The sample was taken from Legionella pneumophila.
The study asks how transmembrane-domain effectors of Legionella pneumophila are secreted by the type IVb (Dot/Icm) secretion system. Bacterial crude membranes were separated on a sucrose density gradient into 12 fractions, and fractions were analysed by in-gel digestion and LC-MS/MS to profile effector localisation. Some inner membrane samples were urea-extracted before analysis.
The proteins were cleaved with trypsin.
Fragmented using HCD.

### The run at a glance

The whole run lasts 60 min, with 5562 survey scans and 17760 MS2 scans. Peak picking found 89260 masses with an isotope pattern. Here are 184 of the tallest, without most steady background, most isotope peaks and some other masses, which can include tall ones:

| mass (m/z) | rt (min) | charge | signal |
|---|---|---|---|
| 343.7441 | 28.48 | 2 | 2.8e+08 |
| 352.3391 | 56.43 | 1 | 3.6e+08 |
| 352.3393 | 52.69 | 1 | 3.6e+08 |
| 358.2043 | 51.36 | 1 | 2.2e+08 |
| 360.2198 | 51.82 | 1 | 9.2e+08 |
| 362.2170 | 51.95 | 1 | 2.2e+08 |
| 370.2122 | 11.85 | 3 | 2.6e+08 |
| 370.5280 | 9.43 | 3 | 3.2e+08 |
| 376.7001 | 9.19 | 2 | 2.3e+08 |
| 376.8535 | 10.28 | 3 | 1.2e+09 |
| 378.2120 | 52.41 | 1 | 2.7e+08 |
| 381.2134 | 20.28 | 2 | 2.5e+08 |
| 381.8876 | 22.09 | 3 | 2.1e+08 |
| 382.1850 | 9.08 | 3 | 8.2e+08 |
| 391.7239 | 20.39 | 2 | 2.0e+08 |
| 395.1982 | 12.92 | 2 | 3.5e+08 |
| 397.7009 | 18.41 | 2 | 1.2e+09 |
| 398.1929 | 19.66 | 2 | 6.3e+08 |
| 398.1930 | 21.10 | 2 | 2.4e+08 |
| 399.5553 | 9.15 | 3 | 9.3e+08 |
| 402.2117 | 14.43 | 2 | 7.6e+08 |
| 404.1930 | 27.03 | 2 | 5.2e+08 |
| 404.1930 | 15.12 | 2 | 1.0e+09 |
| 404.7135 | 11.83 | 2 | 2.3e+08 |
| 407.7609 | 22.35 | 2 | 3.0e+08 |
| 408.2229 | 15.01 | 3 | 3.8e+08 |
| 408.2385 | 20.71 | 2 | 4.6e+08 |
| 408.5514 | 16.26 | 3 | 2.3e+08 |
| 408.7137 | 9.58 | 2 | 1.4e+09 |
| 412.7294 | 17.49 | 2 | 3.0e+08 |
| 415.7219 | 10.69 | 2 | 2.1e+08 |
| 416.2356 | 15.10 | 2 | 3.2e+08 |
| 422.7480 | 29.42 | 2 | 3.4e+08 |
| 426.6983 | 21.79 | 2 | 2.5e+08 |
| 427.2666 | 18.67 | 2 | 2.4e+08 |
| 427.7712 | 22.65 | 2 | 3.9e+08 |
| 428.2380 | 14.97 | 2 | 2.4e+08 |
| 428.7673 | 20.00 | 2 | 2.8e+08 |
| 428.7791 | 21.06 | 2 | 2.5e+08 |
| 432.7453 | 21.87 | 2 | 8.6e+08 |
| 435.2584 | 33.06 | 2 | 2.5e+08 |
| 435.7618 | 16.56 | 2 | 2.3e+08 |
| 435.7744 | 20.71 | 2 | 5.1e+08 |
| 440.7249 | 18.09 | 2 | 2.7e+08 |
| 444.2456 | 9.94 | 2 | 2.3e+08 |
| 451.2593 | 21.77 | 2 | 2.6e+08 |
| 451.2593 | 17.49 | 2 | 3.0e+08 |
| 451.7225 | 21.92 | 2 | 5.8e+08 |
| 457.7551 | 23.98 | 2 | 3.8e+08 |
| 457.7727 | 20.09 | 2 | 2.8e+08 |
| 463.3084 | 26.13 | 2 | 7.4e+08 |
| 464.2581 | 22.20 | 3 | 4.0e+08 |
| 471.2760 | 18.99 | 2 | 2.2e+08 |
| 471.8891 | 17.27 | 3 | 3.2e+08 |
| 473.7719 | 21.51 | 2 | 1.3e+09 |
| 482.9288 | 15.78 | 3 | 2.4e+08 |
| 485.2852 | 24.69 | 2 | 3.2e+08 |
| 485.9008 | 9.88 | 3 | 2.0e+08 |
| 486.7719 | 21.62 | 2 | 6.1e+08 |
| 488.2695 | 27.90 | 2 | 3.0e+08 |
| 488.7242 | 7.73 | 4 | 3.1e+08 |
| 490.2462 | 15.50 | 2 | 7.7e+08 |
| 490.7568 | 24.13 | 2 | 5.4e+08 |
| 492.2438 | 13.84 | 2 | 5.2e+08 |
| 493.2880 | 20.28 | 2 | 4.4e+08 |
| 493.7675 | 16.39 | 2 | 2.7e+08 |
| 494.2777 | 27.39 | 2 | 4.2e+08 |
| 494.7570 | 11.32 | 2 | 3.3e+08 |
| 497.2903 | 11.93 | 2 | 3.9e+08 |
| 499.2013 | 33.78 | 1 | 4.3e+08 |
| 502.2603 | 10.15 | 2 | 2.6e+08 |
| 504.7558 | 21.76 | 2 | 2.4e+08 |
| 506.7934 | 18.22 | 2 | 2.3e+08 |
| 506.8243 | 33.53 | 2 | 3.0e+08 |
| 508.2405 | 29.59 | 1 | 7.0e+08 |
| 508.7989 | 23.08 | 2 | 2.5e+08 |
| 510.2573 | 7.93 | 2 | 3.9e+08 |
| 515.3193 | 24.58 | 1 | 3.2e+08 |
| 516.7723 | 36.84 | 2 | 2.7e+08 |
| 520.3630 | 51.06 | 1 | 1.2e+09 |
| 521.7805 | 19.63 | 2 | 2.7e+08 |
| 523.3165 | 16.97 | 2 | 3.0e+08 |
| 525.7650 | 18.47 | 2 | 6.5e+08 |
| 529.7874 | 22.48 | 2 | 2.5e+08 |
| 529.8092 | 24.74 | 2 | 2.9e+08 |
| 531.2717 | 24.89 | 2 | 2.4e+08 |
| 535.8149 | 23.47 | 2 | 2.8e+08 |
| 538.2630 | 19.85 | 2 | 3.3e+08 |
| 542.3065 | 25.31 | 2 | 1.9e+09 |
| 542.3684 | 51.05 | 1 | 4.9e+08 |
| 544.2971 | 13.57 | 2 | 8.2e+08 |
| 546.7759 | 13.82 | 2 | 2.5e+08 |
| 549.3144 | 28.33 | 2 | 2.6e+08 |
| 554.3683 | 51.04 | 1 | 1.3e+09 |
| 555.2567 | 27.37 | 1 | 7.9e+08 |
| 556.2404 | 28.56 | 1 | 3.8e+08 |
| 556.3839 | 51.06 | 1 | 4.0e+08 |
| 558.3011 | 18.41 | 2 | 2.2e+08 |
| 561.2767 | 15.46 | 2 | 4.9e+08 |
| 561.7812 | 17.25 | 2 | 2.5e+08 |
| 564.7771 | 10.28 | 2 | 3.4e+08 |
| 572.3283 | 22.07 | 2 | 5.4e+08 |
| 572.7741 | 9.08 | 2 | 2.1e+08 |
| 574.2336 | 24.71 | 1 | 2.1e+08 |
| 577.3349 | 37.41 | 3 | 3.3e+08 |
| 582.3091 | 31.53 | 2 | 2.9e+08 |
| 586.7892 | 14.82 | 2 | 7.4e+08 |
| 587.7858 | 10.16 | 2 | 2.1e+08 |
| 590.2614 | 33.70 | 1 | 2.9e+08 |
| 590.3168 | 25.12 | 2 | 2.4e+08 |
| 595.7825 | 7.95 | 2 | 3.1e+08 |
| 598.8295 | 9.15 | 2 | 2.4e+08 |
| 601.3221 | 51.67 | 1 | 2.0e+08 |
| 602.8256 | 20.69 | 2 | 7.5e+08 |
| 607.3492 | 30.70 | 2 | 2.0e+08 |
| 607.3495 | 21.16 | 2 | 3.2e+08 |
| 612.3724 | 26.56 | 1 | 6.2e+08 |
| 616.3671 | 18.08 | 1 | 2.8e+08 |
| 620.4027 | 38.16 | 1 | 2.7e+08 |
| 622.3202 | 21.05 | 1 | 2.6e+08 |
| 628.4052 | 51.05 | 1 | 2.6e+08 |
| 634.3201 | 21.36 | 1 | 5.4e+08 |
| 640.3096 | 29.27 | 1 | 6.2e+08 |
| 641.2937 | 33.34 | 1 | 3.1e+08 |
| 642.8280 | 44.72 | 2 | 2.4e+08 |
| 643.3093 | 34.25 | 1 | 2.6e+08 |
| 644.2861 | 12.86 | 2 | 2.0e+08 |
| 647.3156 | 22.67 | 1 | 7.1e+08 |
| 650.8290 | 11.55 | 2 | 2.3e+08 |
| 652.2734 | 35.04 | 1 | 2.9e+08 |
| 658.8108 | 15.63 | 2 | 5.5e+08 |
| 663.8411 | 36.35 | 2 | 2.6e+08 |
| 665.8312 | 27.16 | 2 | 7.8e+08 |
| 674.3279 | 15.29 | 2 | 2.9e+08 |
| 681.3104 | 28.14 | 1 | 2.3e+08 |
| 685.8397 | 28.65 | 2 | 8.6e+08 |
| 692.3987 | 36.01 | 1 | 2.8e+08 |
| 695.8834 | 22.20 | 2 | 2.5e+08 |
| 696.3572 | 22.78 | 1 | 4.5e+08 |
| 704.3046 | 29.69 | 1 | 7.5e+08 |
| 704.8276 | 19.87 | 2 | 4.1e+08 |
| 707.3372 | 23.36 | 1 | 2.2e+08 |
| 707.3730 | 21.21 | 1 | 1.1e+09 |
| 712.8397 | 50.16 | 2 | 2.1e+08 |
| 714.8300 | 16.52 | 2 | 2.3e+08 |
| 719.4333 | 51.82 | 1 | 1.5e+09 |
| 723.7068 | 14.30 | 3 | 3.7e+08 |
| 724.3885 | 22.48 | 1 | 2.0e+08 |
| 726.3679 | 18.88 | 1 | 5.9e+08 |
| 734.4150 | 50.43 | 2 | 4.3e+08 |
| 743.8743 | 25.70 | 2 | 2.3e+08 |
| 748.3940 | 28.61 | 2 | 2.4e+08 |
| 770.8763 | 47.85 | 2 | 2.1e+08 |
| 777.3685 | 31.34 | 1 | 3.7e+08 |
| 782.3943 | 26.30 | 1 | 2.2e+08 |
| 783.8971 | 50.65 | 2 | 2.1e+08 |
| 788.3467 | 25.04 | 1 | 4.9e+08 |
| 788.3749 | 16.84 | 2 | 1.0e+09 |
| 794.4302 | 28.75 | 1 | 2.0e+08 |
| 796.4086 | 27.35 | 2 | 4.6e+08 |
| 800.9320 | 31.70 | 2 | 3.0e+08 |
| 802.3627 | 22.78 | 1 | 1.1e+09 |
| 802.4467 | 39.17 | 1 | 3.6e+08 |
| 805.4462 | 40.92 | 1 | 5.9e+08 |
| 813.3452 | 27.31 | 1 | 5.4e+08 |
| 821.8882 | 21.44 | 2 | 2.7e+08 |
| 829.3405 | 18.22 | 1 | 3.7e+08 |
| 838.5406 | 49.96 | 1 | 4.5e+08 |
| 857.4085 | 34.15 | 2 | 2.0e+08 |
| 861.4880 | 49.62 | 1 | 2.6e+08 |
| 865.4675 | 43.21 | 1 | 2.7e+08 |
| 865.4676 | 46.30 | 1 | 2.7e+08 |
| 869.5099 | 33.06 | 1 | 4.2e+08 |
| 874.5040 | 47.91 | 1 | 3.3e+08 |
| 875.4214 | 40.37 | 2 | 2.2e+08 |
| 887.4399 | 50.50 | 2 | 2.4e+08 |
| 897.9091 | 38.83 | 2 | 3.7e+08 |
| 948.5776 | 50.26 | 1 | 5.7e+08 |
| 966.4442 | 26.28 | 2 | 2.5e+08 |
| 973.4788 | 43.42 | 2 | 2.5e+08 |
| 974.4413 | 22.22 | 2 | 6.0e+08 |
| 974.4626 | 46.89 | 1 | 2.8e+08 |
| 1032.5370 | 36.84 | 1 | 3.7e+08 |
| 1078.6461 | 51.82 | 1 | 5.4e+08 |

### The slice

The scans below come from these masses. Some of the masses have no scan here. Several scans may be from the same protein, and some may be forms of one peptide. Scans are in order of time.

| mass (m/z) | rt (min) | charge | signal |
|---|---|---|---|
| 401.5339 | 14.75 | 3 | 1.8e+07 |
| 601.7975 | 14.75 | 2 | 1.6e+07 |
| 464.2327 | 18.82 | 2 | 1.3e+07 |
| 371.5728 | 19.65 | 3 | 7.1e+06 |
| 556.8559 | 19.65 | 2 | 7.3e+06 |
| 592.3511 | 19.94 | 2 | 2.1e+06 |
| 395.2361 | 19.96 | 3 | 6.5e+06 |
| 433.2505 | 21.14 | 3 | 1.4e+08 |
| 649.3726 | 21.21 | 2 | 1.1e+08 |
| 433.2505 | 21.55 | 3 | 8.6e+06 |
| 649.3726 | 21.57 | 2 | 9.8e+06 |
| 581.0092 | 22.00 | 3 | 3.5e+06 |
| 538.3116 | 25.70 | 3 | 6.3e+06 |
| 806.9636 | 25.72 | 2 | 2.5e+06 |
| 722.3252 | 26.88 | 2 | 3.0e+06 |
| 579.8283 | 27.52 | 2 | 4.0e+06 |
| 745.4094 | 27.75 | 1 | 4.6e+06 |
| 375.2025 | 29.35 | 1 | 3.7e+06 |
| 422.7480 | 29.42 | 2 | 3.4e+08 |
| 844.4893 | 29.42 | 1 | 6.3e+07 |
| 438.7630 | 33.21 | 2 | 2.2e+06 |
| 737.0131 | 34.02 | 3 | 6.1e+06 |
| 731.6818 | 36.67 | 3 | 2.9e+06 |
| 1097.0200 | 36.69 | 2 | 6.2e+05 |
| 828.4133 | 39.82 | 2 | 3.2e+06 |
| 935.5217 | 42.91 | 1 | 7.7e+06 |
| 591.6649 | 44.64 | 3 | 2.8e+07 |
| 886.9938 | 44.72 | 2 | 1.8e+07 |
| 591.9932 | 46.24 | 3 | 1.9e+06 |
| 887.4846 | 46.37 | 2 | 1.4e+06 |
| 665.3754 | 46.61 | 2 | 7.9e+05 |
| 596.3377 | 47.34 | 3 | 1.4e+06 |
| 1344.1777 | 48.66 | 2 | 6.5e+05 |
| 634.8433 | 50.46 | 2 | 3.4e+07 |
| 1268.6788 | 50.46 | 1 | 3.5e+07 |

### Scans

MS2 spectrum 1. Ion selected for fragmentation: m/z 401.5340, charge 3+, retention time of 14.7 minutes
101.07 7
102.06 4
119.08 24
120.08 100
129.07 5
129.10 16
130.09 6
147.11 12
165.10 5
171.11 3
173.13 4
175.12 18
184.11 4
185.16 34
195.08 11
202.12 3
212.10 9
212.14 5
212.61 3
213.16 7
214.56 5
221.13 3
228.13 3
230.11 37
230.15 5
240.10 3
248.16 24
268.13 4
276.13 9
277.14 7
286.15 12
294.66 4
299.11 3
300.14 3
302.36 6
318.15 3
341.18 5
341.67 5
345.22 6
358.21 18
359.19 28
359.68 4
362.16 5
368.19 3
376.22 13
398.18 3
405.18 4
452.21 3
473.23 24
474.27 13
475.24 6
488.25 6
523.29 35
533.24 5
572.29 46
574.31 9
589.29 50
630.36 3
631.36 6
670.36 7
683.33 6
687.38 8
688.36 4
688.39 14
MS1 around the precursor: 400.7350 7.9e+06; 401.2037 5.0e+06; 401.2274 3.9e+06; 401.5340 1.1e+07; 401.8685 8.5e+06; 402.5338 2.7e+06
Labelled peaks: Q immonium = 101.07 | E immonium = 102.06 | F immonium = 120.08 | y1-H2O = 129.10 | y1-NH3 = 130.09 | y1 = 147.11 | b2-CH4SO = 212.14 | y2-H2O = 230.15 | y2 = 248.16 | b3-CH4SO = 341.18 | y3-H2O = 358.21 | y3-NH3 = 359.19 | y3 = 376.22 | b3 = 405.18 | y4 = 523.29 | b4 = 533.24 | y5 = 670.36
Assignment: M(+15.99)KEQFFQTK (0.99)
Protein: Uncharacterized protein (JBJ86_15540, A0AAN5T2N2)

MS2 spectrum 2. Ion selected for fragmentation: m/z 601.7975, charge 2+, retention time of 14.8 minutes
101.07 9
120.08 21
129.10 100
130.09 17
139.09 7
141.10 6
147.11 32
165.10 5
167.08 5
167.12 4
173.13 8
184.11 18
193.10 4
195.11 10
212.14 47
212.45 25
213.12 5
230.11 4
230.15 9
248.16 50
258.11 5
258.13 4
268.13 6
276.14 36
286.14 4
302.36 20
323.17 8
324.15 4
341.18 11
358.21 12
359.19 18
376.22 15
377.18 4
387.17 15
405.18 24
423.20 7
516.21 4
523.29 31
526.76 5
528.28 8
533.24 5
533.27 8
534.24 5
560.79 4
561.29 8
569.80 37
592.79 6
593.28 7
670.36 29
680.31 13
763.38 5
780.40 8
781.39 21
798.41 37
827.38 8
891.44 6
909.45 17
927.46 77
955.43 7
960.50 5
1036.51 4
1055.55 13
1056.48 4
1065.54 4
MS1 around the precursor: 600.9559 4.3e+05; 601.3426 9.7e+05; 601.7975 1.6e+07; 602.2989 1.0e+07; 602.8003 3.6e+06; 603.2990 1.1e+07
The same neutral mass as scan 1, in a different charge state and at about the same time. The peaks in common include that scan's b3, b4, y1, y2, y3, y4 and y5.
Labelled peaks: Q immonium = 101.07 | F immonium = 120.08 | y1-H2O = 129.10 | y1-NH3 = 130.09 | y1 = 147.11 | b2-CH4SO = 212.14 | int. QT = 230.11 | y2-H2O = 230.15 | y2 = 248.16 | int. EQ = 258.11 | b2-H2O = 258.13 | b2 = 276.14 | b3-CH4SO = 341.18 | y3-H2O = 358.21 | y3-NH3 = 359.19 | y3 = 376.22 | a3 = 377.18 | b3-H2O = 387.17 | b3 = 405.18 | int. QFF = 423.20 | b4-NH3 = 516.21 | y4 = 523.29 | y8++ = 528.28 | b4 = 533.24 | int. KEQF = 533.27 | prec-CH4SO++ = 569.80 | prec-H2O++ = 592.79 | prec-NH3++ = 593.28 | y5 = 670.36 | b5 = 680.31 | b6-CH4SO = 763.38 | y6-H2O = 780.40 | y6-NH3 = 781.39 | y6 = 798.41 | b6 = 827.38 | b7-CH4SO = 891.44 | y7-H2O = 909.45 | y7 = 927.46 | b7 = 955.43 | y8 = 1055.55 | b8 = 1056.48
Assignment: M(+15.99)KEQFFQTK (0.99)
Protein: Uncharacterized protein (JBJ86_15540, A0AAN5T2N2)

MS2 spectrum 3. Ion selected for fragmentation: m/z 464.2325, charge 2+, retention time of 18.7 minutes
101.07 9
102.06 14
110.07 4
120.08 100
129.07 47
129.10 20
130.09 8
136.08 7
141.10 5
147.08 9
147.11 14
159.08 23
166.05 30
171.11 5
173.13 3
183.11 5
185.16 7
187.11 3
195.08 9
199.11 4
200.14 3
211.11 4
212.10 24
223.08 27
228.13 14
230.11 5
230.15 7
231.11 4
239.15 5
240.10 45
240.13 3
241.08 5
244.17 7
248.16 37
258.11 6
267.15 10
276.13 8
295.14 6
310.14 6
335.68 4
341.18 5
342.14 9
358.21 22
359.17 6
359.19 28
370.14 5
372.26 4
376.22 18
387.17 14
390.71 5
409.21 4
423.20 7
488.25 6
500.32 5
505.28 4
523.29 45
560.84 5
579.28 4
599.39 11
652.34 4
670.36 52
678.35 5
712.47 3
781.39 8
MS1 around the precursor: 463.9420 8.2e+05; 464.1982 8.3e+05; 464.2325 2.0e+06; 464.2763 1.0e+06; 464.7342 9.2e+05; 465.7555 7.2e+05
Against scan 1, this peptide measures about 275.13 Da lighter. Recurring here: scan 1's y1, y2, y3, y4 and y5. Shifted by that mass: that scan's b4 to 258.11 (b2 here).
Labelled peaks: Q immonium = 101.07 | a1 = 102.06 | F immonium = 120.08 | y1-H2O = 129.10 | y1-NH3 = 130.09 | y1 = 147.11 | a2 = 230.11 | y2-H2O = 230.15 | b2-H2O = 240.10 | b2-NH3 = 241.08 | y2 = 248.16 | b2 = 258.11 | int. FF-CO = 267.15 | int. QF = 276.13 | int. FF = 295.14 | y5++ = 335.68 | y3-H2O = 358.21 | y3-NH3 = 359.19 | y3 = 376.22 | b3-H2O = 387.17 | y6-H2O++ = 390.71 | int. QFF = 423.20 | y4-H2O = 505.28 | y4 = 523.29 | y5-H2O = 652.34 | y5 = 670.36 | y6-NH3 = 781.39
Assignment: EQFFQTK (0.90)
Protein: Uncharacterized protein (JBJ86_15540, A0AAN5T2N2)

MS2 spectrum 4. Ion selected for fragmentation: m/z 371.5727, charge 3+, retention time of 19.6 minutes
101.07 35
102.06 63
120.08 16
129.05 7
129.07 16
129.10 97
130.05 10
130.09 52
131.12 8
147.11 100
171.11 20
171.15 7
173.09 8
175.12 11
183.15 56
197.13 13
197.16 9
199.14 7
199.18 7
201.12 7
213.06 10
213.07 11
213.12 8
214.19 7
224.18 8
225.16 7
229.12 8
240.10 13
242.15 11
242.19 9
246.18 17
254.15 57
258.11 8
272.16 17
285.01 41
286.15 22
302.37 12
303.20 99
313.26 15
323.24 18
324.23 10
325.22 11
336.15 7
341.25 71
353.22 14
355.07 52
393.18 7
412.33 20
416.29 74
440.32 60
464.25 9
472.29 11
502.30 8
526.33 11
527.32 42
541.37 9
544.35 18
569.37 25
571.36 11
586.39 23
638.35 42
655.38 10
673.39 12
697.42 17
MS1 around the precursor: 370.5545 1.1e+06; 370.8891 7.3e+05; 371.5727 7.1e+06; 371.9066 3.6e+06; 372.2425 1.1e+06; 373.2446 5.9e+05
Labelled peaks: Q immonium = 101.07 | E immonium = 102.06 | y1-H2O = 129.10 | y1-NH3 = 130.09 | y1 = 147.11 | int. LG = 171.11 | int. VV-CO = 171.15 | int. VV = 199.14 | int. VE-CO = 201.12 | a2 = 214.19 | b2-H2O = 224.18 | b2-NH3 = 225.16 | int. VE = 229.12 | int. EQ-H2O = 240.10 | int. QL = 242.15 | b2 = 242.19 | y2 = 246.18 | int. EQ = 258.11 | y3 = 303.20 | a3 = 313.26 | b3-H2O = 323.24 | b3-NH3 = 324.23 | b3 = 341.25 | a4 = 412.33 | y4 = 416.29 | b4 = 440.32 | y5-NH3 = 527.32 | a5 = 541.37 | y5 = 544.35 | b5 = 569.37 | y6-H2O = 655.38 | y6 = 673.39 | b6 = 697.42
Assignment: KIVVEQLGVK (0.99)
Protein: Acyl carrier protein (acpP, A0A0C9PEF6)

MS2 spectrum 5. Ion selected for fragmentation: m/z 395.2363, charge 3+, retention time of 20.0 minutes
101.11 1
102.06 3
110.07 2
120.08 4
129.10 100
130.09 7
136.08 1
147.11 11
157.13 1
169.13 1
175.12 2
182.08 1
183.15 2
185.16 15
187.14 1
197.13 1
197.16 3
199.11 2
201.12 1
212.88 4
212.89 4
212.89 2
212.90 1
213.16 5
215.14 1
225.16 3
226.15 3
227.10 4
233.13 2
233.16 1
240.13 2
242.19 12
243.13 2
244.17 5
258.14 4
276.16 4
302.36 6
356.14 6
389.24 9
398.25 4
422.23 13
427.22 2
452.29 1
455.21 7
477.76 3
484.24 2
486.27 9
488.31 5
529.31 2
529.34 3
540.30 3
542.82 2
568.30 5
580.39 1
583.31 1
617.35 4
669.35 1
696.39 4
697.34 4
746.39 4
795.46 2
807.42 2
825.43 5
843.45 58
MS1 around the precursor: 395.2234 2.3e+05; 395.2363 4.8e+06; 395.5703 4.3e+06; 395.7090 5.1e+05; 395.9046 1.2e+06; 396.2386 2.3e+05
Labelled peaks: K immonium = 101.11 | E immonium = 102.06 | y1-H2O = 129.10 | y1-NH3 = 130.09 | y1 = 147.11 | a2 = 185.16 | int. PE-CO = 199.11 | b2 = 213.16 | int. LE-CO = 215.14 | int. KP = 226.15 | int. PE = 227.10 | int. LK = 242.19 | int. LE = 243.13 | y2-H2O = 258.14 | y2 = 276.16 | int. PEE = 356.14 | y3 = 389.24 | y7++ = 422.23 | int. PEEV = 455.21 | y8-NH3++ = 477.76 | int. KPEE = 484.24 | y8++ = 486.27 | y4 = 488.31 | y9++ = 542.82 | int. PEEVL = 568.30 | y5 = 617.35 | b6 = 696.39 | int. PEEVLE = 697.34 | y6 = 746.39 | b7 = 795.46 | y7-H2O = 825.43 | y7 = 843.45
Assignment: VLKPEEVLEK (0.99)
Protein: Uncharacterized protein (JBJ86_15540, A0AAN5T2N2)

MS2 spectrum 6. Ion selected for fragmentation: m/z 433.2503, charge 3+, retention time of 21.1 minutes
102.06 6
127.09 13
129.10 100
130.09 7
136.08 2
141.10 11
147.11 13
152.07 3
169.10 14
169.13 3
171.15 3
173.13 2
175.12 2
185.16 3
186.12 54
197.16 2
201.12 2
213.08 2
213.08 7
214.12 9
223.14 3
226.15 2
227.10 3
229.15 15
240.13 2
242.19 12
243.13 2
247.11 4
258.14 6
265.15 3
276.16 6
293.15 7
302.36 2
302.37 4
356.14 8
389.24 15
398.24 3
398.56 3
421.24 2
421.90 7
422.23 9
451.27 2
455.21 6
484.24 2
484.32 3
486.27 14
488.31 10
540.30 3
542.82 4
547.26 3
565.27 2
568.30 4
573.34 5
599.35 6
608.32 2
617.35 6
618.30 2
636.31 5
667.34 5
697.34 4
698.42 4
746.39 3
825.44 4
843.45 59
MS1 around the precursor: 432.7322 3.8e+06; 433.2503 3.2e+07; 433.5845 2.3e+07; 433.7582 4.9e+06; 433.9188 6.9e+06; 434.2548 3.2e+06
Compared with scan 5, the neutral mass is about 114.04 Da heavier. The peaks in common include that scan's y3, y4, y5, y6, y7, y7++, y8++ and y9++.
Labelled peaks: E immonium = 102.06 | y1-H2O = 129.10 | y1-NH3 = 130.09 | y1 = 147.11 | a2 = 186.12 | b2 = 214.12 | int. KP = 226.15 | int. PE = 227.10 | int. LK = 242.19 | int. LE = 243.13 | y2-H2O = 258.14 | y2 = 276.16 | int. PEE = 356.14 | y3 = 389.24 | y7++ = 422.23 | int. PEEV = 455.21 | int. KPEE = 484.24 | y8++ = 486.27 | y4 = 488.31 | y9++ = 542.82 | int. PEEVL = 568.30 | y5 = 617.35 | int. PEEVLE = 697.34 | y6 = 746.39 | y7-H2O = 825.44 | y7 = 843.45
Assignment: NVLKPEEVLEK (0.99)
Protein: Uncharacterized protein (JBJ86_15540, A0AAN5T2N2)

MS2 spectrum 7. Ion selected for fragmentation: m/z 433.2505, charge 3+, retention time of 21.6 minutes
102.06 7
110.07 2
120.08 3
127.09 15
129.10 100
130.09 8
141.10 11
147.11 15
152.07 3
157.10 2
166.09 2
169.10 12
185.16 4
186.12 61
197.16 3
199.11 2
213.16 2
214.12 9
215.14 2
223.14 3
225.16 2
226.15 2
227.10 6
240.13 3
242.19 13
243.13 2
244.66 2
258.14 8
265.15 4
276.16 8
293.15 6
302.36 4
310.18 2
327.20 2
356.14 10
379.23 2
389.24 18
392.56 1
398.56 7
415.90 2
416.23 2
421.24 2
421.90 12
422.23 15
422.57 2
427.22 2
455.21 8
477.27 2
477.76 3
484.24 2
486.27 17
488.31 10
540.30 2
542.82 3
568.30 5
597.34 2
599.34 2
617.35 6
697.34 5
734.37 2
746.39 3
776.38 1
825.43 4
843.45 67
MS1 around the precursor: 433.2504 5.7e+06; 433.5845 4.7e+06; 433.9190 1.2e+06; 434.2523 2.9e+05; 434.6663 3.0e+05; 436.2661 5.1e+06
The same precursor as scan 6. Shared peaks include that scan's y3, y4, y5, y6, y7, y7++, y8++ and y9++.
Labelled peaks: E immonium = 102.06 | y1-H2O = 129.10 | y1-NH3 = 130.09 | y1 = 147.11 | int. VL-CO = 185.16 | a2 = 186.12 | int. PE-CO = 199.11 | int. VL = 213.16 | b2 = 214.12 | int. LE-CO = 215.14 | int. KP = 226.15 | int. PE = 227.10 | int. LK = 242.19 | int. LE = 243.13 | y4++ = 244.66 | y2-H2O = 258.14 | y2 = 276.16 | b3-NH3 = 310.18 | b3 = 327.20 | int. PEE = 356.14 | y3 = 389.24 | y7++ = 422.23 | int. PEEV = 455.21 | y8-H2O++ = 477.27 | y8-NH3++ = 477.76 | int. KPEE = 484.24 | y8++ = 486.27 | y4 = 488.31 | y9++ = 542.82 | int. PEEVL = 568.30 | y5-H2O = 599.34 | y5 = 617.35 | int. PEEVLE = 697.34 | y6 = 746.39 | y7-H2O = 825.43 | y7 = 843.45
Assignment: NVLKPEEVLEK (0.99)
Protein: Uncharacterized protein (JBJ86_15540, A0AAN5T2N2)

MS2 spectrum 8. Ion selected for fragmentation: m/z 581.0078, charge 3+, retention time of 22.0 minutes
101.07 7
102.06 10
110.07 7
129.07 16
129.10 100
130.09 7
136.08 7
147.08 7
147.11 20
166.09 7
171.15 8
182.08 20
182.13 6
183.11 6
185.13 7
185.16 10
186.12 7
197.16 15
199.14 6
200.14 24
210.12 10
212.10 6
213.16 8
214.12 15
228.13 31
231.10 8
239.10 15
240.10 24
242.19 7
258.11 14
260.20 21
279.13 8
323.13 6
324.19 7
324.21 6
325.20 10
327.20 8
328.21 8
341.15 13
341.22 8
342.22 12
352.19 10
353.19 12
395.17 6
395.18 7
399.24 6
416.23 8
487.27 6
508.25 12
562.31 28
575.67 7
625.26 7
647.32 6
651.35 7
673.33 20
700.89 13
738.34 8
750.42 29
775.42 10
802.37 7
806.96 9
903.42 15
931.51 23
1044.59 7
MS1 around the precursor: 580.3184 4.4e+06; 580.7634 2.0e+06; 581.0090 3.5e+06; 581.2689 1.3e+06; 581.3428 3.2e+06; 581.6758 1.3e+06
Compared with scan 4, the neutral mass is about 628.31 Da heavier. The peaks in common include that scan's b2 and y1. Shifted by that mass: that scan's y3 to 931.51 (y8 here), y4 to 1044.59 (y9 here).
Labelled peaks: Q immonium = 101.07 | E immonium = 102.06 | y1-H2O = 129.10 | y1-NH3 = 130.09 | y1 = 147.11 | b2 = 242.19 | y2 = 260.20 | y5 = 647.32 | y11++ = 651.35 | y12++ = 700.89 | y13++ = 750.42 | y6 = 775.42 | y14++ = 806.96 | y8 = 931.51 | y9 = 1044.59
Assignment: KIVVEQLGVKEEELK (0.99)
Protein: Acyl carrier protein (acpP, A0A0C9PEF6)

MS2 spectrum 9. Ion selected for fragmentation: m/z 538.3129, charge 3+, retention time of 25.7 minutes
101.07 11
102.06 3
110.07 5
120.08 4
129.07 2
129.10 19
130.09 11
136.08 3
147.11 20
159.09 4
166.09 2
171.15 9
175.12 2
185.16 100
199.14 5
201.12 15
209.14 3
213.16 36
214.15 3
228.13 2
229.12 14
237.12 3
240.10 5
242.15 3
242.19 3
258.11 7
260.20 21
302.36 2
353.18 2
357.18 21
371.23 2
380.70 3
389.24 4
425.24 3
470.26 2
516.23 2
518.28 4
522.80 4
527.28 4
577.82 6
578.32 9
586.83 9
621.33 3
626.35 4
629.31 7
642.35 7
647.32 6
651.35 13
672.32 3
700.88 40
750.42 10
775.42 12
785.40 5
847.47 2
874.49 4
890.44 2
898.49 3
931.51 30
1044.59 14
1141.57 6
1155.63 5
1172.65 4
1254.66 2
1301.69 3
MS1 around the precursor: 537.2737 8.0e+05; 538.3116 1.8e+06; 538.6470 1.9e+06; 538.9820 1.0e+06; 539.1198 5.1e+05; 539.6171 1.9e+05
Against scan 8, the neutral mass is about 128.08 Da lighter. Recurring here: that scan's y2, y5, y6, y8, y9, y11++, y12++ and y13++.
Labelled peaks: Q immonium = 101.07 | E immonium = 102.06 | y1-H2O = 129.10 | y1-NH3 = 130.09 | y1 = 147.11 | int. VV-CO = 171.15 | a2 = 185.16 | int. VV = 199.14 | int. VE-CO = 201.12 | b2 = 213.16 | int. QL-CO = 214.15 | int. VE = 229.12 | int. EQ-H2O = 240.10 | int. QL = 242.15 | y2-H2O = 242.19 | int. EQ = 258.11 | y2 = 260.20 | int. VEQ = 357.18 | y3-H2O = 371.23 | y3 = 389.24 | int. VEQL = 470.26 | int. KEEE = 516.23 | y4 = 518.28 | y9++ = 522.80 | y10-H2O++ = 577.82 | y10-NH3++ = 578.32 | y10++ = 586.83 | y5-H2O = 629.31 | y11-H2O++ = 642.35 | y5 = 647.32 | y11++ = 651.35 | y12++ = 700.88 | y13++ = 750.42 | y6 = 775.42 | y7 = 874.49 | y8 = 931.51 | y9 = 1044.59 | y10-NH3 = 1155.63 | y10 = 1172.65 | y11 = 1301.69
Assignment: IVVEQLGVKEEELK (0.99)
Protein: Acyl carrier protein (acpP, A0A0C9PEF6)

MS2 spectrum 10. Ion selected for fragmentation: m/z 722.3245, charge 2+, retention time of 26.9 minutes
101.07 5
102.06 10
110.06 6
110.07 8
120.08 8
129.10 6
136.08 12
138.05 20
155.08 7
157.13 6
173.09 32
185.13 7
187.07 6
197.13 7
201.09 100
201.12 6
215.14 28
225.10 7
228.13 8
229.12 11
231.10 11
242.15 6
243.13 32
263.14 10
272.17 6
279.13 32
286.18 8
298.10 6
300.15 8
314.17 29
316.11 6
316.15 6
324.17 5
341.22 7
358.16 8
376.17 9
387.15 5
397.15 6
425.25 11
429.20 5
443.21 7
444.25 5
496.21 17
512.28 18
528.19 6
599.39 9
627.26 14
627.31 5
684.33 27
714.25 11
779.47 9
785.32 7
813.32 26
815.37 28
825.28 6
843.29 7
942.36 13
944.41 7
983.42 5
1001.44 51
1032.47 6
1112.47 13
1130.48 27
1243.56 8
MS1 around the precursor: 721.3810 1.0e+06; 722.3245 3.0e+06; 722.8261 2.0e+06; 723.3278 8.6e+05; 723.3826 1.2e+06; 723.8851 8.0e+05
Labelled peaks: E immonium = 102.06 | H immonium = 110.07 | a2 = 173.09 | int. EG = 187.07 | b2 = 201.09 | int. EI-CO = 215.14 | int. SH = 225.10 | int. EI = 243.13 | a3 = 286.18 | int. EGE-H2O = 298.10 | int. IEG = 300.15 | b3 = 314.17 | int. EGE = 316.11 | int. SHV = 324.17 | int. GDSH = 397.15 | y4 = 425.25 | int. EIEG = 429.20 | b4 = 443.21 | y5 = 512.28 | y6 = 627.31 | y7 = 684.33 | y8 = 815.37 | y9 = 944.41 | y10-H2O = 983.42 | y10 = 1001.44 | y11-H2O = 1112.47 | y11 = 1130.48 | y12 = 1243.56
Assignment: AEIEGEMGDSHVGL (0.99)
Protein: Protein RecA (recA, Q5ZUJ7)

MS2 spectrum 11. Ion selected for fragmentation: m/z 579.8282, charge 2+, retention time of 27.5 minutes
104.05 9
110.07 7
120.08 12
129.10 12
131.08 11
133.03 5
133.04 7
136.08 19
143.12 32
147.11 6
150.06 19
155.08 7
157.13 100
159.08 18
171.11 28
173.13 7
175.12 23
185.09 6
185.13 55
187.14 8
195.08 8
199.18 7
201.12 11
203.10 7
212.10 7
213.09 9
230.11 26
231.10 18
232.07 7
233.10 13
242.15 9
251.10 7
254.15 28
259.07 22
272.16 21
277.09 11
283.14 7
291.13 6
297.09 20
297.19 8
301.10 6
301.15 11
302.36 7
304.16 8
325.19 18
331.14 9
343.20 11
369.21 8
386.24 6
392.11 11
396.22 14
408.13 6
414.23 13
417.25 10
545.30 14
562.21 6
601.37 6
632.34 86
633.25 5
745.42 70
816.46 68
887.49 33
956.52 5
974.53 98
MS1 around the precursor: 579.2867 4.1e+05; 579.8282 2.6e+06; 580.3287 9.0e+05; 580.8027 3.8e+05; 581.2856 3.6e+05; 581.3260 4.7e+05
Labelled peaks: int. SA-CO = 131.08 | a2 = 157.13 | int. SA = 159.08 | int. LS-CO = 173.13 | y1 = 175.12 | b2 = 185.13 | int. LS = 201.12 | int. SAA-H2O = 212.10 | int. SAA = 230.11 | int. QI = 242.15 | b3-H2O = 254.15 | b3 = 272.16 | y2 = 304.16 | b4-H2O = 325.19 | b4 = 343.20 | a5 = 386.24 | b5-H2O = 396.22 | b5 = 414.23 | y3 = 417.25 | y4 = 545.30 | y5 = 632.34 | y6 = 745.42 | y7 = 816.46 | y8 = 887.49 | y9-H2O = 956.52 | y9 = 974.53
Assignment: ALSAALSQIER (0.99)
Protein: Protein RecA (recA, Q5ZUJ7)

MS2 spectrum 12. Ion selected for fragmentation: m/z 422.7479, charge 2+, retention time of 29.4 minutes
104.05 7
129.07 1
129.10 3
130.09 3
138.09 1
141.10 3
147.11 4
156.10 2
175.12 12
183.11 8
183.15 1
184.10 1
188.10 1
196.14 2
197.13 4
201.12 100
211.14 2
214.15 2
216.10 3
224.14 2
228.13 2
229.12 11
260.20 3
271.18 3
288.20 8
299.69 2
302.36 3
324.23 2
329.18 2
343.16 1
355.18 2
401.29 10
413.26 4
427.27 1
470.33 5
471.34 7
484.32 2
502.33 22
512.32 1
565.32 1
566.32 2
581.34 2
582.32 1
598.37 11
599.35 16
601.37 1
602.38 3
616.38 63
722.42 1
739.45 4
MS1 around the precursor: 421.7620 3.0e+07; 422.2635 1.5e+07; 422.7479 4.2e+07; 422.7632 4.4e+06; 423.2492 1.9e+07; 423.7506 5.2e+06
Labelled peaks: y1 = 175.12 | int. NT-CO = 188.10 | a2 = 201.12 | int. NT = 216.10 | int. LN = 228.13 | b2 = 229.12 | y2-NH3 = 271.18 | y2 = 288.20 | y5-H2O++ = 299.69 | int. LNT = 329.18 | b3 = 343.16 | y3 = 401.29 | y4-H2O = 484.32 | y4 = 502.33 | y5-H2O = 598.37 | y5-NH3 = 599.35 | y5 = 616.38
Assignment: DLNTLLR (0.99)
Protein: Uncharacterized protein (JBJ86_15540, A0AAN5T2N2)

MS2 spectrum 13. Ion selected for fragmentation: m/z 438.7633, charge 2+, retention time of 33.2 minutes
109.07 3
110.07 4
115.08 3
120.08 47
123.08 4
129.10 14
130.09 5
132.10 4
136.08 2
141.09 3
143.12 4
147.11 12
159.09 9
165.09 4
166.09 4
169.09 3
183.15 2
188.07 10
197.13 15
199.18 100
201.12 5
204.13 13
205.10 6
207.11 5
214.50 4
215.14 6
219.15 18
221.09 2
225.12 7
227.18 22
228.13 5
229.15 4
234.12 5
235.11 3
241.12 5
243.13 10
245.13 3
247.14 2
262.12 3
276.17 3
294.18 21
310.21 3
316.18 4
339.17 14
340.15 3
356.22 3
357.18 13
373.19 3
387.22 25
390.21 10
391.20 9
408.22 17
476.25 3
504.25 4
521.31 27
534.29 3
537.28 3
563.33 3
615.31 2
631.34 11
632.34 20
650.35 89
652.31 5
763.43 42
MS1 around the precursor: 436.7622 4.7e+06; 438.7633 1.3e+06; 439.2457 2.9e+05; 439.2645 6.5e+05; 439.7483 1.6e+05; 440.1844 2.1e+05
Labelled peaks: F immonium = 120.08 | y1-H2O = 129.10 | y1-NH3 = 130.09 | y1 = 147.11 | a2 = 199.18 | int. LE-CO = 215.14 | int. LE-H2O = 225.12 | b2 = 227.18 | int. LN = 228.13 | int. NF-CO = 234.12 | int. LE = 243.13 | int. NF = 262.12 | y2-H2O = 276.17 | y2 = 294.18 | int. ELN-H2O = 339.17 | b3 = 356.22 | int. ELN = 357.18 | y3-H2O = 390.21 | y3-NH3 = 391.20 | y3 = 408.22 | int. ELNF = 504.25 | y4 = 521.31 | y5-H2O = 632.34 | y5 = 650.35 | y6 = 763.43
Assignment: LLELNFK (0.99)
Protein: Uncharacterized protein (JBJ86_15540, A0AAN5T2N2)

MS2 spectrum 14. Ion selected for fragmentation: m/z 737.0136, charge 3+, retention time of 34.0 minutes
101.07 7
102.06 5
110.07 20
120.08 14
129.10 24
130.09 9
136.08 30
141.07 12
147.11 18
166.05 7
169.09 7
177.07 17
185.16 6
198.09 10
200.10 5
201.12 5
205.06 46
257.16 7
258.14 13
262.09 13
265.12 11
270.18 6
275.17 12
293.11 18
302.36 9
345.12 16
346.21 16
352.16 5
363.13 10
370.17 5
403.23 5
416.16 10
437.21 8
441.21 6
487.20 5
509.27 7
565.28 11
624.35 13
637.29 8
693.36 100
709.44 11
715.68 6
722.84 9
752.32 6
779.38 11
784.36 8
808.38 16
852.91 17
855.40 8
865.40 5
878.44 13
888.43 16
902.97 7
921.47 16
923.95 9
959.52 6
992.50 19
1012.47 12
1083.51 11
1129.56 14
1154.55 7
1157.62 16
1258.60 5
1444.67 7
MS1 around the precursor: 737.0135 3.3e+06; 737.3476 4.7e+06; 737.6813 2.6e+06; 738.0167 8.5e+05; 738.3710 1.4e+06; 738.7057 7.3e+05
Labelled peaks: Q immonium = 101.07 | E immonium = 102.06 | H immonium = 110.07 | F immonium = 120.08 | y1-H2O = 129.10 | y1-NH3 = 130.09 | Y immonium = 136.08 | b2-CH4SO = 141.07 | y1 = 147.11 | a2 = 177.07 | b3-CH4SO = 198.09 | int. AQ = 200.10 | b2 = 205.06 | y2-H2O = 257.16 | y2-NH3 = 258.14 | b3 = 262.09 | y2 = 275.17 | b4-H2O = 345.12 | y3 = 346.21 | b4 = 363.13 | b5-CH4SO = 370.17 | b5-H2O = 416.16 | int. HALD = 437.21 | b6-CH4SO = 441.21 | b6-H2O = 487.20 | y4 = 509.27 | y10++ = 565.28 | y6 = 693.36 | prec-CH4SO+++ = 715.68 | y13++ = 722.84 | y14++ = 779.38 | y7 = 808.38 | y15++ = 852.91 | y16++ = 888.43 | y8 = 921.47 | y17++ = 923.95 | y9 = 992.50 | y10 = 1129.56 | y11 = 1258.60 | y13 = 1444.67
Assignment: M(+15.99)GGTAAFIDAEHALDPSYAQK (0.99)
Protein: Protein RecA (recA, Q5ZUJ7)

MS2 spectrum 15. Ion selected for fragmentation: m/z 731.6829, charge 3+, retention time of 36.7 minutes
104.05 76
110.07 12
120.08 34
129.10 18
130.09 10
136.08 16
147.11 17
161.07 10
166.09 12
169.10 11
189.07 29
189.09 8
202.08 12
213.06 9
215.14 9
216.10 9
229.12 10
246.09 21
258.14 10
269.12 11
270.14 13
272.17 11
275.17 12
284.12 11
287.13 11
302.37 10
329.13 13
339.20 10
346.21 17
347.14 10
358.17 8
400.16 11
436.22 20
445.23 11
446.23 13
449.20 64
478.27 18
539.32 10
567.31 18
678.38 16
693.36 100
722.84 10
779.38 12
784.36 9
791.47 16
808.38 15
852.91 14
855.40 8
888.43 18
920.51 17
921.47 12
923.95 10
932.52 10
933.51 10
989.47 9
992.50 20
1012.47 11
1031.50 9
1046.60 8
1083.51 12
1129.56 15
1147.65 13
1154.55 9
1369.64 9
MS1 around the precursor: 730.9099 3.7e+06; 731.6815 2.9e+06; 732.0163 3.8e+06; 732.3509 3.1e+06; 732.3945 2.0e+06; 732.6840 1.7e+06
Relative to scan 14, this peptide measures about 15.99 Da lighter. The peaks in common include that scan's y8, y9, y10, y13++, y14++, y15++, y16++ and y17++. Moved by the same mass: scan 14's b2 to 189.07, b3 to 246.09, b4 to 347.14.
Labelled peaks: M immonium = 104.05 | H immonium = 110.07 | F immonium = 120.08 | y1-H2O = 129.10 | y1-NH3 = 130.09 | Y immonium = 136.08 | y1 = 147.11 | a2 = 161.07 | b2 = 189.07 | int. GGT = 216.10 | int. ID = 229.12 | b3 = 246.09 | y2-NH3 = 258.14 | y2 = 275.17 | int. GGTA = 287.13 | b4-H2O = 329.13 | y3 = 346.21 | b4 = 347.14 | b5-H2O = 400.16 | y6 = 693.36 | y13++ = 722.84 | y14++ = 779.38 | y7 = 808.38 | y15++ = 852.91 | y16++ = 888.43 | y8 = 921.47 | y17++ = 923.95 | y9 = 992.50 | y20++ = 1031.50 | y10 = 1129.56
Assignment: MGGTAAFIDAEHALDPSYAQK (0.99)
Protein: Protein RecA (recA, Q5ZUJ7)

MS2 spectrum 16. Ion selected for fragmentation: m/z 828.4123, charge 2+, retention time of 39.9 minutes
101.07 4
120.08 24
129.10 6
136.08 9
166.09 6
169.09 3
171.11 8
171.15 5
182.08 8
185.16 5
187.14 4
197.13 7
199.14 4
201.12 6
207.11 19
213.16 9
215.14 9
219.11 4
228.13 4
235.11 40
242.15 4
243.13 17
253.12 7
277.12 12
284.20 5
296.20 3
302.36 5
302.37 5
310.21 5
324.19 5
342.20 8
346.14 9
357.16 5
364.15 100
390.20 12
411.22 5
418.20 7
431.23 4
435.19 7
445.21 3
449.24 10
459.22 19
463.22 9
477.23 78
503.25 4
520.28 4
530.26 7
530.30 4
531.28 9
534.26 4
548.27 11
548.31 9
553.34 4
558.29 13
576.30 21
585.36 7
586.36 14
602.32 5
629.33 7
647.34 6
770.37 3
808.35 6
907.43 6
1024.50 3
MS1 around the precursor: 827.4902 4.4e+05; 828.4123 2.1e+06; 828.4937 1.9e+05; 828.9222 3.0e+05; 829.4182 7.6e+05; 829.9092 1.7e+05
Labelled peaks: -
Assignment: unknown

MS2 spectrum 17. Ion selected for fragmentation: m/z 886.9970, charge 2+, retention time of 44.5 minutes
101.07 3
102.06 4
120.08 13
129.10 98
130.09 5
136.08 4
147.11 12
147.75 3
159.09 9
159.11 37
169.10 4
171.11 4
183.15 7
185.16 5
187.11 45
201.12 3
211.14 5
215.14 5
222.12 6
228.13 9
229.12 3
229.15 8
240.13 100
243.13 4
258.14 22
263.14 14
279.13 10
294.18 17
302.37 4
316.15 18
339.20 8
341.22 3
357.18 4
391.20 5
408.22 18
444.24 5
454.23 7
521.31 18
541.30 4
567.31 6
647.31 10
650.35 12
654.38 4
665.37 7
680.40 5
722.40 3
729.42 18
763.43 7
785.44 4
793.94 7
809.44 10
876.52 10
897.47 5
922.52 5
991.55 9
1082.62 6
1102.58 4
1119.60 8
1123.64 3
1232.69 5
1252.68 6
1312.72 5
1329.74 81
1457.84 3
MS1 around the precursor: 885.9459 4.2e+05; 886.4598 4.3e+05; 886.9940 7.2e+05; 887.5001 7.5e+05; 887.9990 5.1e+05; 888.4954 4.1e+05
Compared with scan 13, the neutral mass is about 896.47 Da heavier. The peaks in common include that scan's y1, y2, y3, y4, y5 and y6. Moved by the same mass: that scan's b2 to 1123.64 (b10 here), b3 to 1252.68 (b11 here).
Labelled peaks: Q immonium = 101.07 | E immonium = 102.06 | F immonium = 120.08 | y1-H2O = 129.10 | y1-NH3 = 130.09 | y1 = 147.11 | a2 = 159.11 | b2-H2O = 169.10 | int. PI-CO = 183.15 | b2 = 187.11 | int. VE-CO = 201.12 | int. PI = 211.14 | int. LE-CO = 215.14 | int. LN = 228.13 | int. VE = 229.12 | int. EK-H2O = 240.13 | int. LE = 243.13 | int. EK = 258.14 | y2 = 294.18 | b3 = 316.15 | int. PIQ = 339.20 | int. IQD = 357.18 | y3-NH3 = 391.20 | y3 = 408.22 | b4 = 444.24 | int. PIQD = 454.23 | y4 = 521.31 | b5 = 541.30 | int. PIQDL = 567.31 | y5 = 650.35 | b6 = 654.38 | y11++ = 665.37 | int. PIQDLL = 680.40 | y12++ = 729.42 | y6 = 763.43 | y13++ = 793.94 | y7 = 876.52 | b8 = 897.47 | y8 = 991.55 | y9-NH3 = 1102.58 | y9 = 1119.60 | b10 = 1123.64 | y10 = 1232.69 | b11 = 1252.68 | y11-NH3 = 1312.72 | y11 = 1329.74 | y12 = 1457.84
Assignment: SVEKPIQDLLELNFK (0.99)
Protein: Uncharacterized protein (JBJ86_15540, A0AAN5T2N2)

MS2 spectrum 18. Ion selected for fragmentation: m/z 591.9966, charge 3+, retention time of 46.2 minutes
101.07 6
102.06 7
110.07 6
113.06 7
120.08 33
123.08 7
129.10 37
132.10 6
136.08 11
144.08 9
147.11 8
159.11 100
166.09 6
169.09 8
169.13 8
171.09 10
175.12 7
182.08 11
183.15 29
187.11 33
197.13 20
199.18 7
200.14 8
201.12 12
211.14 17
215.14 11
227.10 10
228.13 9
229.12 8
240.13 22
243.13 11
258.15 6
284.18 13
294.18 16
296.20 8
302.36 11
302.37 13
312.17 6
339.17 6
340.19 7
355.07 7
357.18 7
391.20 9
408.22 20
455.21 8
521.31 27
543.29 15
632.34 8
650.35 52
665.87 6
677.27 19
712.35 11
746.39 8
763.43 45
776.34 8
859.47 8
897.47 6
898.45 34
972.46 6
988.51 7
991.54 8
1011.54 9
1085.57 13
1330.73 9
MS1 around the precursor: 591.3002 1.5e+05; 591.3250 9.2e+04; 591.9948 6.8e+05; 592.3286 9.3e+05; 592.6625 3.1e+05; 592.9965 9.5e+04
Compared with scan 17, the neutral mass is about 0.99 Da heavier. The peaks in common include that scan's b2, y1, y2, y3, y4, y5, y6 and y8. Shifted by that mass, divided by the ion's charge: scan 17's b8 to 898.45, y11 to 1330.73, y11++ to 665.87.
Labelled peaks: E immonium = 102.06 | F immonium = 120.08 | y1-H2O = 129.10 | y1 = 147.11 | a2 = 159.11 | int. PI-CO = 183.15 | b2 = 187.11 | int. LN-CO = 200.14 | int. VE-CO = 201.12 | int. PI = 211.14 | int. IQ(+0.98)-CO = 215.14 | int. LN = 228.13 | int. VE = 229.12 | int. EK-H2O = 240.13 | int. IQ(+0.98) = 243.13 | int. EK = 258.15 | y2 = 294.18 | int. ELN-H2O = 339.17 | int. PIQ(+0.98) = 340.19 | int. ELN = 357.18 | y3-NH3 = 391.20 | y3 = 408.22 | int. PIQ(+0.98)D = 455.21 | y4 = 521.31 | y5-H2O = 632.34 | y5 = 650.35 | y11++ = 665.87 | y6 = 763.43 | b8 = 898.45 | y8 = 991.54 | b9 = 1011.54 | y11 = 1330.73
Assignment: SVEKPIQ(+0.98)DLLELNFK (0.85)
Protein: Uncharacterized protein (JBJ86_15540, A0AAN5T2N2)

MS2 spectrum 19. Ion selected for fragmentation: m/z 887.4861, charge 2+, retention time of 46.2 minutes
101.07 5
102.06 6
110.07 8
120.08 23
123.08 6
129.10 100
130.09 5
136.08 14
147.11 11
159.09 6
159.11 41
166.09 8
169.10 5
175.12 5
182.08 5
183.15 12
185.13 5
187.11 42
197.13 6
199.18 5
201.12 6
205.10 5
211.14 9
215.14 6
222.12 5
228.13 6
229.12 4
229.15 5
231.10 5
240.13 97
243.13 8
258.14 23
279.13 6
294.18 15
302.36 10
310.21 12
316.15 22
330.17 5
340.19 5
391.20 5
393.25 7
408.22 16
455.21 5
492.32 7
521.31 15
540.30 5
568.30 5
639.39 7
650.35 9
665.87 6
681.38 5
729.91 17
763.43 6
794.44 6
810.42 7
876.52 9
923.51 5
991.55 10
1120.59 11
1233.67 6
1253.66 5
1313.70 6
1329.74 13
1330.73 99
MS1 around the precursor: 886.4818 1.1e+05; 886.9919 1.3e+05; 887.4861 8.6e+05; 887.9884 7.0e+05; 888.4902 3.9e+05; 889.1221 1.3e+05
Same neutral mass as scan 18, in a different charge state and at about the same time. The peaks in common include scan 18's y2, y3, y4, y5, y6, y8, y11 and y11++.
Labelled peaks: E immonium = 102.06 | F immonium = 120.08 | y1-H2O = 129.10 | y1-NH3 = 130.09 | y1 = 147.11 | a2 = 159.11 | b2-H2O = 169.10 | int. PI-CO = 183.15 | b2 = 187.11 | int. VE-CO = 201.12 | int. PI = 211.14 | int. IQ(+0.98)-CO = 215.14 | int. LN = 228.13 | int. VE = 229.12 | int. EK-H2O = 240.13 | int. IQ(+0.98) = 243.13 | int. EK = 258.14 | y2 = 294.18 | b3 = 316.15 | int. PIQ(+0.98) = 340.19 | y3-NH3 = 391.20 | y3 = 408.22 | int. PIQ(+0.98)D = 455.21 | y4 = 521.31 | int. PIQ(+0.98)DL = 568.30 | y5 = 650.35 | y11++ = 665.87 | int. PIQ(+0.98)DLL = 681.38 | y12++ = 729.91 | y6 = 763.43 | y13++ = 794.44 | y7 = 876.52 | y8 = 991.55 | y9 = 1120.59 | y10 = 1233.67 | b11 = 1253.66 | y11-NH3 = 1313.70 | y11 = 1330.73
Assignment: SVEKPIQ(+0.98)DLLELNFK (0.99)
Protein: Uncharacterized protein (JBJ86_15540, A0AAN5T2N2)

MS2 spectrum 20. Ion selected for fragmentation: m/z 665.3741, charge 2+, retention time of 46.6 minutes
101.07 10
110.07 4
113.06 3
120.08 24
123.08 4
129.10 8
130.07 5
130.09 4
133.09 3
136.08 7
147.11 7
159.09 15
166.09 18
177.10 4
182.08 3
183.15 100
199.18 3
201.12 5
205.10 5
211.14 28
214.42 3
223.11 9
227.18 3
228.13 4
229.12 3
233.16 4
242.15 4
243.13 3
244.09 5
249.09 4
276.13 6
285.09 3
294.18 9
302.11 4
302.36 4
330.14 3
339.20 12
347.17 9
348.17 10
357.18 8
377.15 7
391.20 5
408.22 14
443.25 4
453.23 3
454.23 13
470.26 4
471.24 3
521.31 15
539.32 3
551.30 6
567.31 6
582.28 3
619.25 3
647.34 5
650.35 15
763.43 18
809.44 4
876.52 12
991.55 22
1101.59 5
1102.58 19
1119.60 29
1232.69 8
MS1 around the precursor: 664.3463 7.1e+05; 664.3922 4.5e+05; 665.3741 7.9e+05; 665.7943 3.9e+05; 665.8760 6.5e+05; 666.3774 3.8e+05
Compared with scan 17, this peptide measures about 443.25 Da lighter. The peaks in common include scan 17's y3, y4, y5, y6, y7, y8, y9 and y10. Shifted by that mass: that scan's b8 to 454.23 (b4 here), b11 to 809.44 (b7 here).
Labelled peaks: Q immonium = 101.07 | F immonium = 120.08 | y1-H2O = 129.10 | y1-NH3 = 130.09 | y1 = 147.11 | a2 = 183.15 | int. LL-CO = 199.18 | int. DL-CO = 201.12 | b2 = 211.14 | int. LL = 227.18 | int. LN = 228.13 | int. DL = 229.12 | int. IQ = 242.15 | int. LE = 243.13 | int. QD = 244.09 | y2 = 294.18 | b3 = 339.20 | int. IQD = 357.18 | y3-NH3 = 391.20 | y3 = 408.22 | b4 = 454.23 | int. IQDL = 470.26 | int. DLLE = 471.24 | y4 = 521.31 | a5 = 539.32 | y9-H2O++ = 551.30 | b5 = 567.31 | y5 = 650.35 | y6 = 763.43 | b7 = 809.44 | y7 = 876.52 | y8 = 991.55 | y9-H2O = 1101.59 | y9-NH3 = 1102.58 | y9 = 1119.60 | y10 = 1232.69
Assignment: PIQDLLELNFK (0.99)
Protein: Uncharacterized protein (JBJ86_15540, A0AAN5T2N2)

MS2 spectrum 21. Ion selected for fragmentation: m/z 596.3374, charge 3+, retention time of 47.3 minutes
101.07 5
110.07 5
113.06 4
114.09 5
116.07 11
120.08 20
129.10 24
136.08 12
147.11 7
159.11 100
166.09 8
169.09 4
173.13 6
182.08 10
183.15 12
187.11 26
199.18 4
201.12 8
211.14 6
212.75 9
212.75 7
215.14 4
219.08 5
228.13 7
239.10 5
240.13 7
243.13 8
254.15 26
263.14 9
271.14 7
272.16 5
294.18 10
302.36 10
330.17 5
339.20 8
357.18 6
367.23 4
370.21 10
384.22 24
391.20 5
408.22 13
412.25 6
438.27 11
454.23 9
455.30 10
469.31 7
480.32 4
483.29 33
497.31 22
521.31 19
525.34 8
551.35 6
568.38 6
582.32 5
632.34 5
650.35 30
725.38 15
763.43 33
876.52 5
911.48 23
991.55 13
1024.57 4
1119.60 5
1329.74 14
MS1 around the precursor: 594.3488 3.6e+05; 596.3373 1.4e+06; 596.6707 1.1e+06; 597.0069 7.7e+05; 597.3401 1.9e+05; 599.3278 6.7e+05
Labelled peaks: -
Assignment: unassigned

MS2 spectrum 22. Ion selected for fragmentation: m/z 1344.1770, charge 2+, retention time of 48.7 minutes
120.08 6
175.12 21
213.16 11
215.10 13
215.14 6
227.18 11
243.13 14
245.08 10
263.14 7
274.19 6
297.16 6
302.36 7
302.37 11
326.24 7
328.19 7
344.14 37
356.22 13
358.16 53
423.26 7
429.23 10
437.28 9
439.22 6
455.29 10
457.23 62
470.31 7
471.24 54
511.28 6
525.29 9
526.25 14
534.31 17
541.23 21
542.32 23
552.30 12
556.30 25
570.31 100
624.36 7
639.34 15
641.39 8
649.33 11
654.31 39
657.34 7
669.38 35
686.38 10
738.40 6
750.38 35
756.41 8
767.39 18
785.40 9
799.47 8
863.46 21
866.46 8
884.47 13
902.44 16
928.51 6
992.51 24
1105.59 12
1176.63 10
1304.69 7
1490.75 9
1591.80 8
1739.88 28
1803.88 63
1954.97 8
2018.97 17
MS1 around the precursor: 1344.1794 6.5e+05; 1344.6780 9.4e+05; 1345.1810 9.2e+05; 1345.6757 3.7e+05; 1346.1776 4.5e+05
Labelled peaks: y1 = 175.12 | int. LV = 213.16 | b2 = 215.10 | int. IT = 215.14 | int. LL = 227.18 | int. EL = 243.13 | int. DE = 245.08 | y2 = 274.19 | int. LLV = 326.24 | b3 = 344.14 | int. ELL = 356.22 | int. DEL = 358.16 | a4 = 429.23 | b4-H2O = 439.22 | int. ELLV = 455.29 | b4 = 457.23 | y4-CH4SO = 470.31 | int. DELL = 471.24 | y4 = 534.31 | a5 = 542.32 | b5-H2O = 552.30 | b5 = 570.31 | a6 = 641.39 | y5 = 649.33 | b6 = 669.38 | y6-CH4SO = 686.38 | b7-H2O = 738.40 | y6 = 750.38 | b7 = 756.41 | y7-CH4SO = 799.47 | y7 = 863.46 | b8-H2O = 866.46 | b8 = 884.47 | y16++ = 902.44 | y8-CH4SO = 928.51 | y8 = 992.51 | y9 = 1105.59 | y10 = 1176.63 | y11 = 1304.69 | y13 = 1490.75 | y14 = 1591.80 | y16-CH4SO = 1739.88 | y16 = 1803.88 | y18-CH4SO = 1954.97 | y18 = 2018.97
Assignment: VDELLVSQPDTGEQALEITDM(+15.99)LVR (0.99)
Protein: Protein RecA (recA, Q5ZUJ7)

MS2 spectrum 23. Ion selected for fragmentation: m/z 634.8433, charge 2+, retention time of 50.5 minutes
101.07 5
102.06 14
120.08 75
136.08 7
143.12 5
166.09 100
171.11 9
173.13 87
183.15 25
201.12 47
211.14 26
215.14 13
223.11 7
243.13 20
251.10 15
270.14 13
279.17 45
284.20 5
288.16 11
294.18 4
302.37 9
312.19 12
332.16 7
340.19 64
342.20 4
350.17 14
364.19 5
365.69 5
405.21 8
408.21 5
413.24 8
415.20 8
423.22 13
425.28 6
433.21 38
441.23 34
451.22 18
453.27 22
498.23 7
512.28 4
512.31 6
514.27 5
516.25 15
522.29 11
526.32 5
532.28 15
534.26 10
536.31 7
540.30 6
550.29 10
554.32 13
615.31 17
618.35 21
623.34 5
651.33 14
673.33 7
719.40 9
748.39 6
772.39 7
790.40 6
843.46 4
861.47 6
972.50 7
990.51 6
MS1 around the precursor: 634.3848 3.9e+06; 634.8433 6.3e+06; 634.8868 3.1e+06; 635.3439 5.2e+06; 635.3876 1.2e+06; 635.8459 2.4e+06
Labelled peaks: E immonium = 102.06 | F immonium = 120.08 | Y immonium = 136.08 | y1 = 166.09 | a2 = 173.13 | int. PI-CO = 183.15 | b2 = 201.12 | int. PI = 211.14 | int. IE-CO = 215.14 | int. SY-CO = 223.11 | int. IE = 243.13 | int. SY = 251.10 | b3-H2O = 270.14 | y2 = 279.17 | b3 = 288.16 | int. TPI-H2O = 294.18 | int. TPI = 312.19 | int. VSY-H2O = 332.16 | int. PIE = 340.19 | int. VSY = 350.17 | int. YVT = 364.19 | y3 = 408.21 | a4 = 423.22 | b4-H2O = 433.21 | int. TPIE = 441.23 | b4 = 451.22 | int. PIEL = 453.27 | a5 = 522.29 | b5-H2O = 532.28 | b5 = 550.29 | y5 = 618.35 | a6 = 623.34 | b6 = 651.33 | y6 = 719.40 | b7 = 748.39 | b8-H2O = 843.46 | b8 = 861.47 | b9-H2O = 972.50 | b9 = 990.51
Assignment: TVSYVTPIELF (0.99)
Protein: Uncharacterized protein (JBJ86_15540, A0AAN5T2N2)

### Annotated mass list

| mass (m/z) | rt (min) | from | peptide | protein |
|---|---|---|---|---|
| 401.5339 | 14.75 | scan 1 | M(+15.99)KEQFFQTK | Uncharacterized protein (A0AAN5T2N2) |
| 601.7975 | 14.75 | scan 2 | M(+15.99)KEQFFQTK | Uncharacterized protein (A0AAN5T2N2) |
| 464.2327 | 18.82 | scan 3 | EQFFQTK | Uncharacterized protein (A0AAN5T2N2) |
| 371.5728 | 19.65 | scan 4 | KIVVEQLGVK | acpP |
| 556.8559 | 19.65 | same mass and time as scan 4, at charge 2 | KIVVEQLGVK | acpP |
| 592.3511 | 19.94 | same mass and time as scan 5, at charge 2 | VLKPEEVLEK | Uncharacterized protein (A0AAN5T2N2) |
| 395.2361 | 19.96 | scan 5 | VLKPEEVLEK | Uncharacterized protein (A0AAN5T2N2) |
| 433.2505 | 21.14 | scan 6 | NVLKPEEVLEK | Uncharacterized protein (A0AAN5T2N2) |
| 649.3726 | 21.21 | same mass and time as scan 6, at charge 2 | NVLKPEEVLEK | Uncharacterized protein (A0AAN5T2N2) |
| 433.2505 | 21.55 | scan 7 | NVLKPEEVLEK | Uncharacterized protein (A0AAN5T2N2) |
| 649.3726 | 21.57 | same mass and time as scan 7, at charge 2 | NVLKPEEVLEK | Uncharacterized protein (A0AAN5T2N2) |
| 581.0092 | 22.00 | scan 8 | KIVVEQLGVKEEELK | acpP |
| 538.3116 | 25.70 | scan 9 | IVVEQLGVKEEELK | acpP |
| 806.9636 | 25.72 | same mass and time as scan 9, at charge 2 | IVVEQLGVKEEELK | acpP |
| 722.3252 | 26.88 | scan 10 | AEIEGEMGDSHVGL | recA |
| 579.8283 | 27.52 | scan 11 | ALSAALSQIER | recA |
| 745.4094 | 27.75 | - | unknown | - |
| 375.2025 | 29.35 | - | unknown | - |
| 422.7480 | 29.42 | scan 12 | DLNTLLR | Uncharacterized protein (A0AAN5T2N2) |
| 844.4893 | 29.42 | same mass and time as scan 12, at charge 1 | DLNTLLR | Uncharacterized protein (A0AAN5T2N2) |
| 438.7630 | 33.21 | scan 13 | LLELNFK | Uncharacterized protein (A0AAN5T2N2) |
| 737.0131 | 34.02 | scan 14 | M(+15.99)GGTAAFIDAEHALDPSYAQK | recA |
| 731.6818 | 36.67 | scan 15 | MGGTAAFIDAEHALDPSYAQK | recA |
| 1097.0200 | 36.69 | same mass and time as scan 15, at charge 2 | MGGTAAFIDAEHALDPSYAQK | recA |
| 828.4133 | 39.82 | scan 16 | unknown | - |
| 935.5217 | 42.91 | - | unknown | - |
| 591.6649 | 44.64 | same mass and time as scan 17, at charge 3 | SVEKPIQDLLELNFK | Uncharacterized protein (A0AAN5T2N2) |
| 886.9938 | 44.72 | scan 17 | SVEKPIQDLLELNFK | Uncharacterized protein (A0AAN5T2N2) |
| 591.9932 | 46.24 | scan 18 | SVEKPIQ(+0.98)DLLELNFK | Uncharacterized protein (A0AAN5T2N2) |
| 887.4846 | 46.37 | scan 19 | SVEKPIQ(+0.98)DLLELNFK | Uncharacterized protein (A0AAN5T2N2) |
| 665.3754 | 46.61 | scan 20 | PIQDLLELNFK | Uncharacterized protein (A0AAN5T2N2) |
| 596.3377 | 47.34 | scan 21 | unknown | - |
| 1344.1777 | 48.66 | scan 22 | VDELLVSQPDTGEQALEITDM(+15.99)LVR | recA |
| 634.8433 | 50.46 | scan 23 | TVSYVTPIELF | Uncharacterized protein (A0AAN5T2N2) |
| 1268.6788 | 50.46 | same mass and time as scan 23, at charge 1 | TVSYVTPIELF | Uncharacterized protein (A0AAN5T2N2) |

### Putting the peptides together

- Scans 1, 2, 3, 5, 6, 7, 12, 13, 17, 18, 19, 20 and 23: 9 peptides of Uncharacterized protein (JBJ86_15540, A0AAN5T2N2). These scans cover residues 8-38 and 42-63 of its 220 residues.
- Scans 4, 8 and 9: 3 peptides of Acyl carrier protein (acpP, A0A0C9PEF6). These scans cover residues 10-24 of its 82 residues.
- Scans 10, 11, 14, 15 and 22: 4 peptides of Protein RecA (recA, Q5ZUJ7). These scans cover residues 8-18, 86-106, 111-134 and 153-166 of its 348 residues.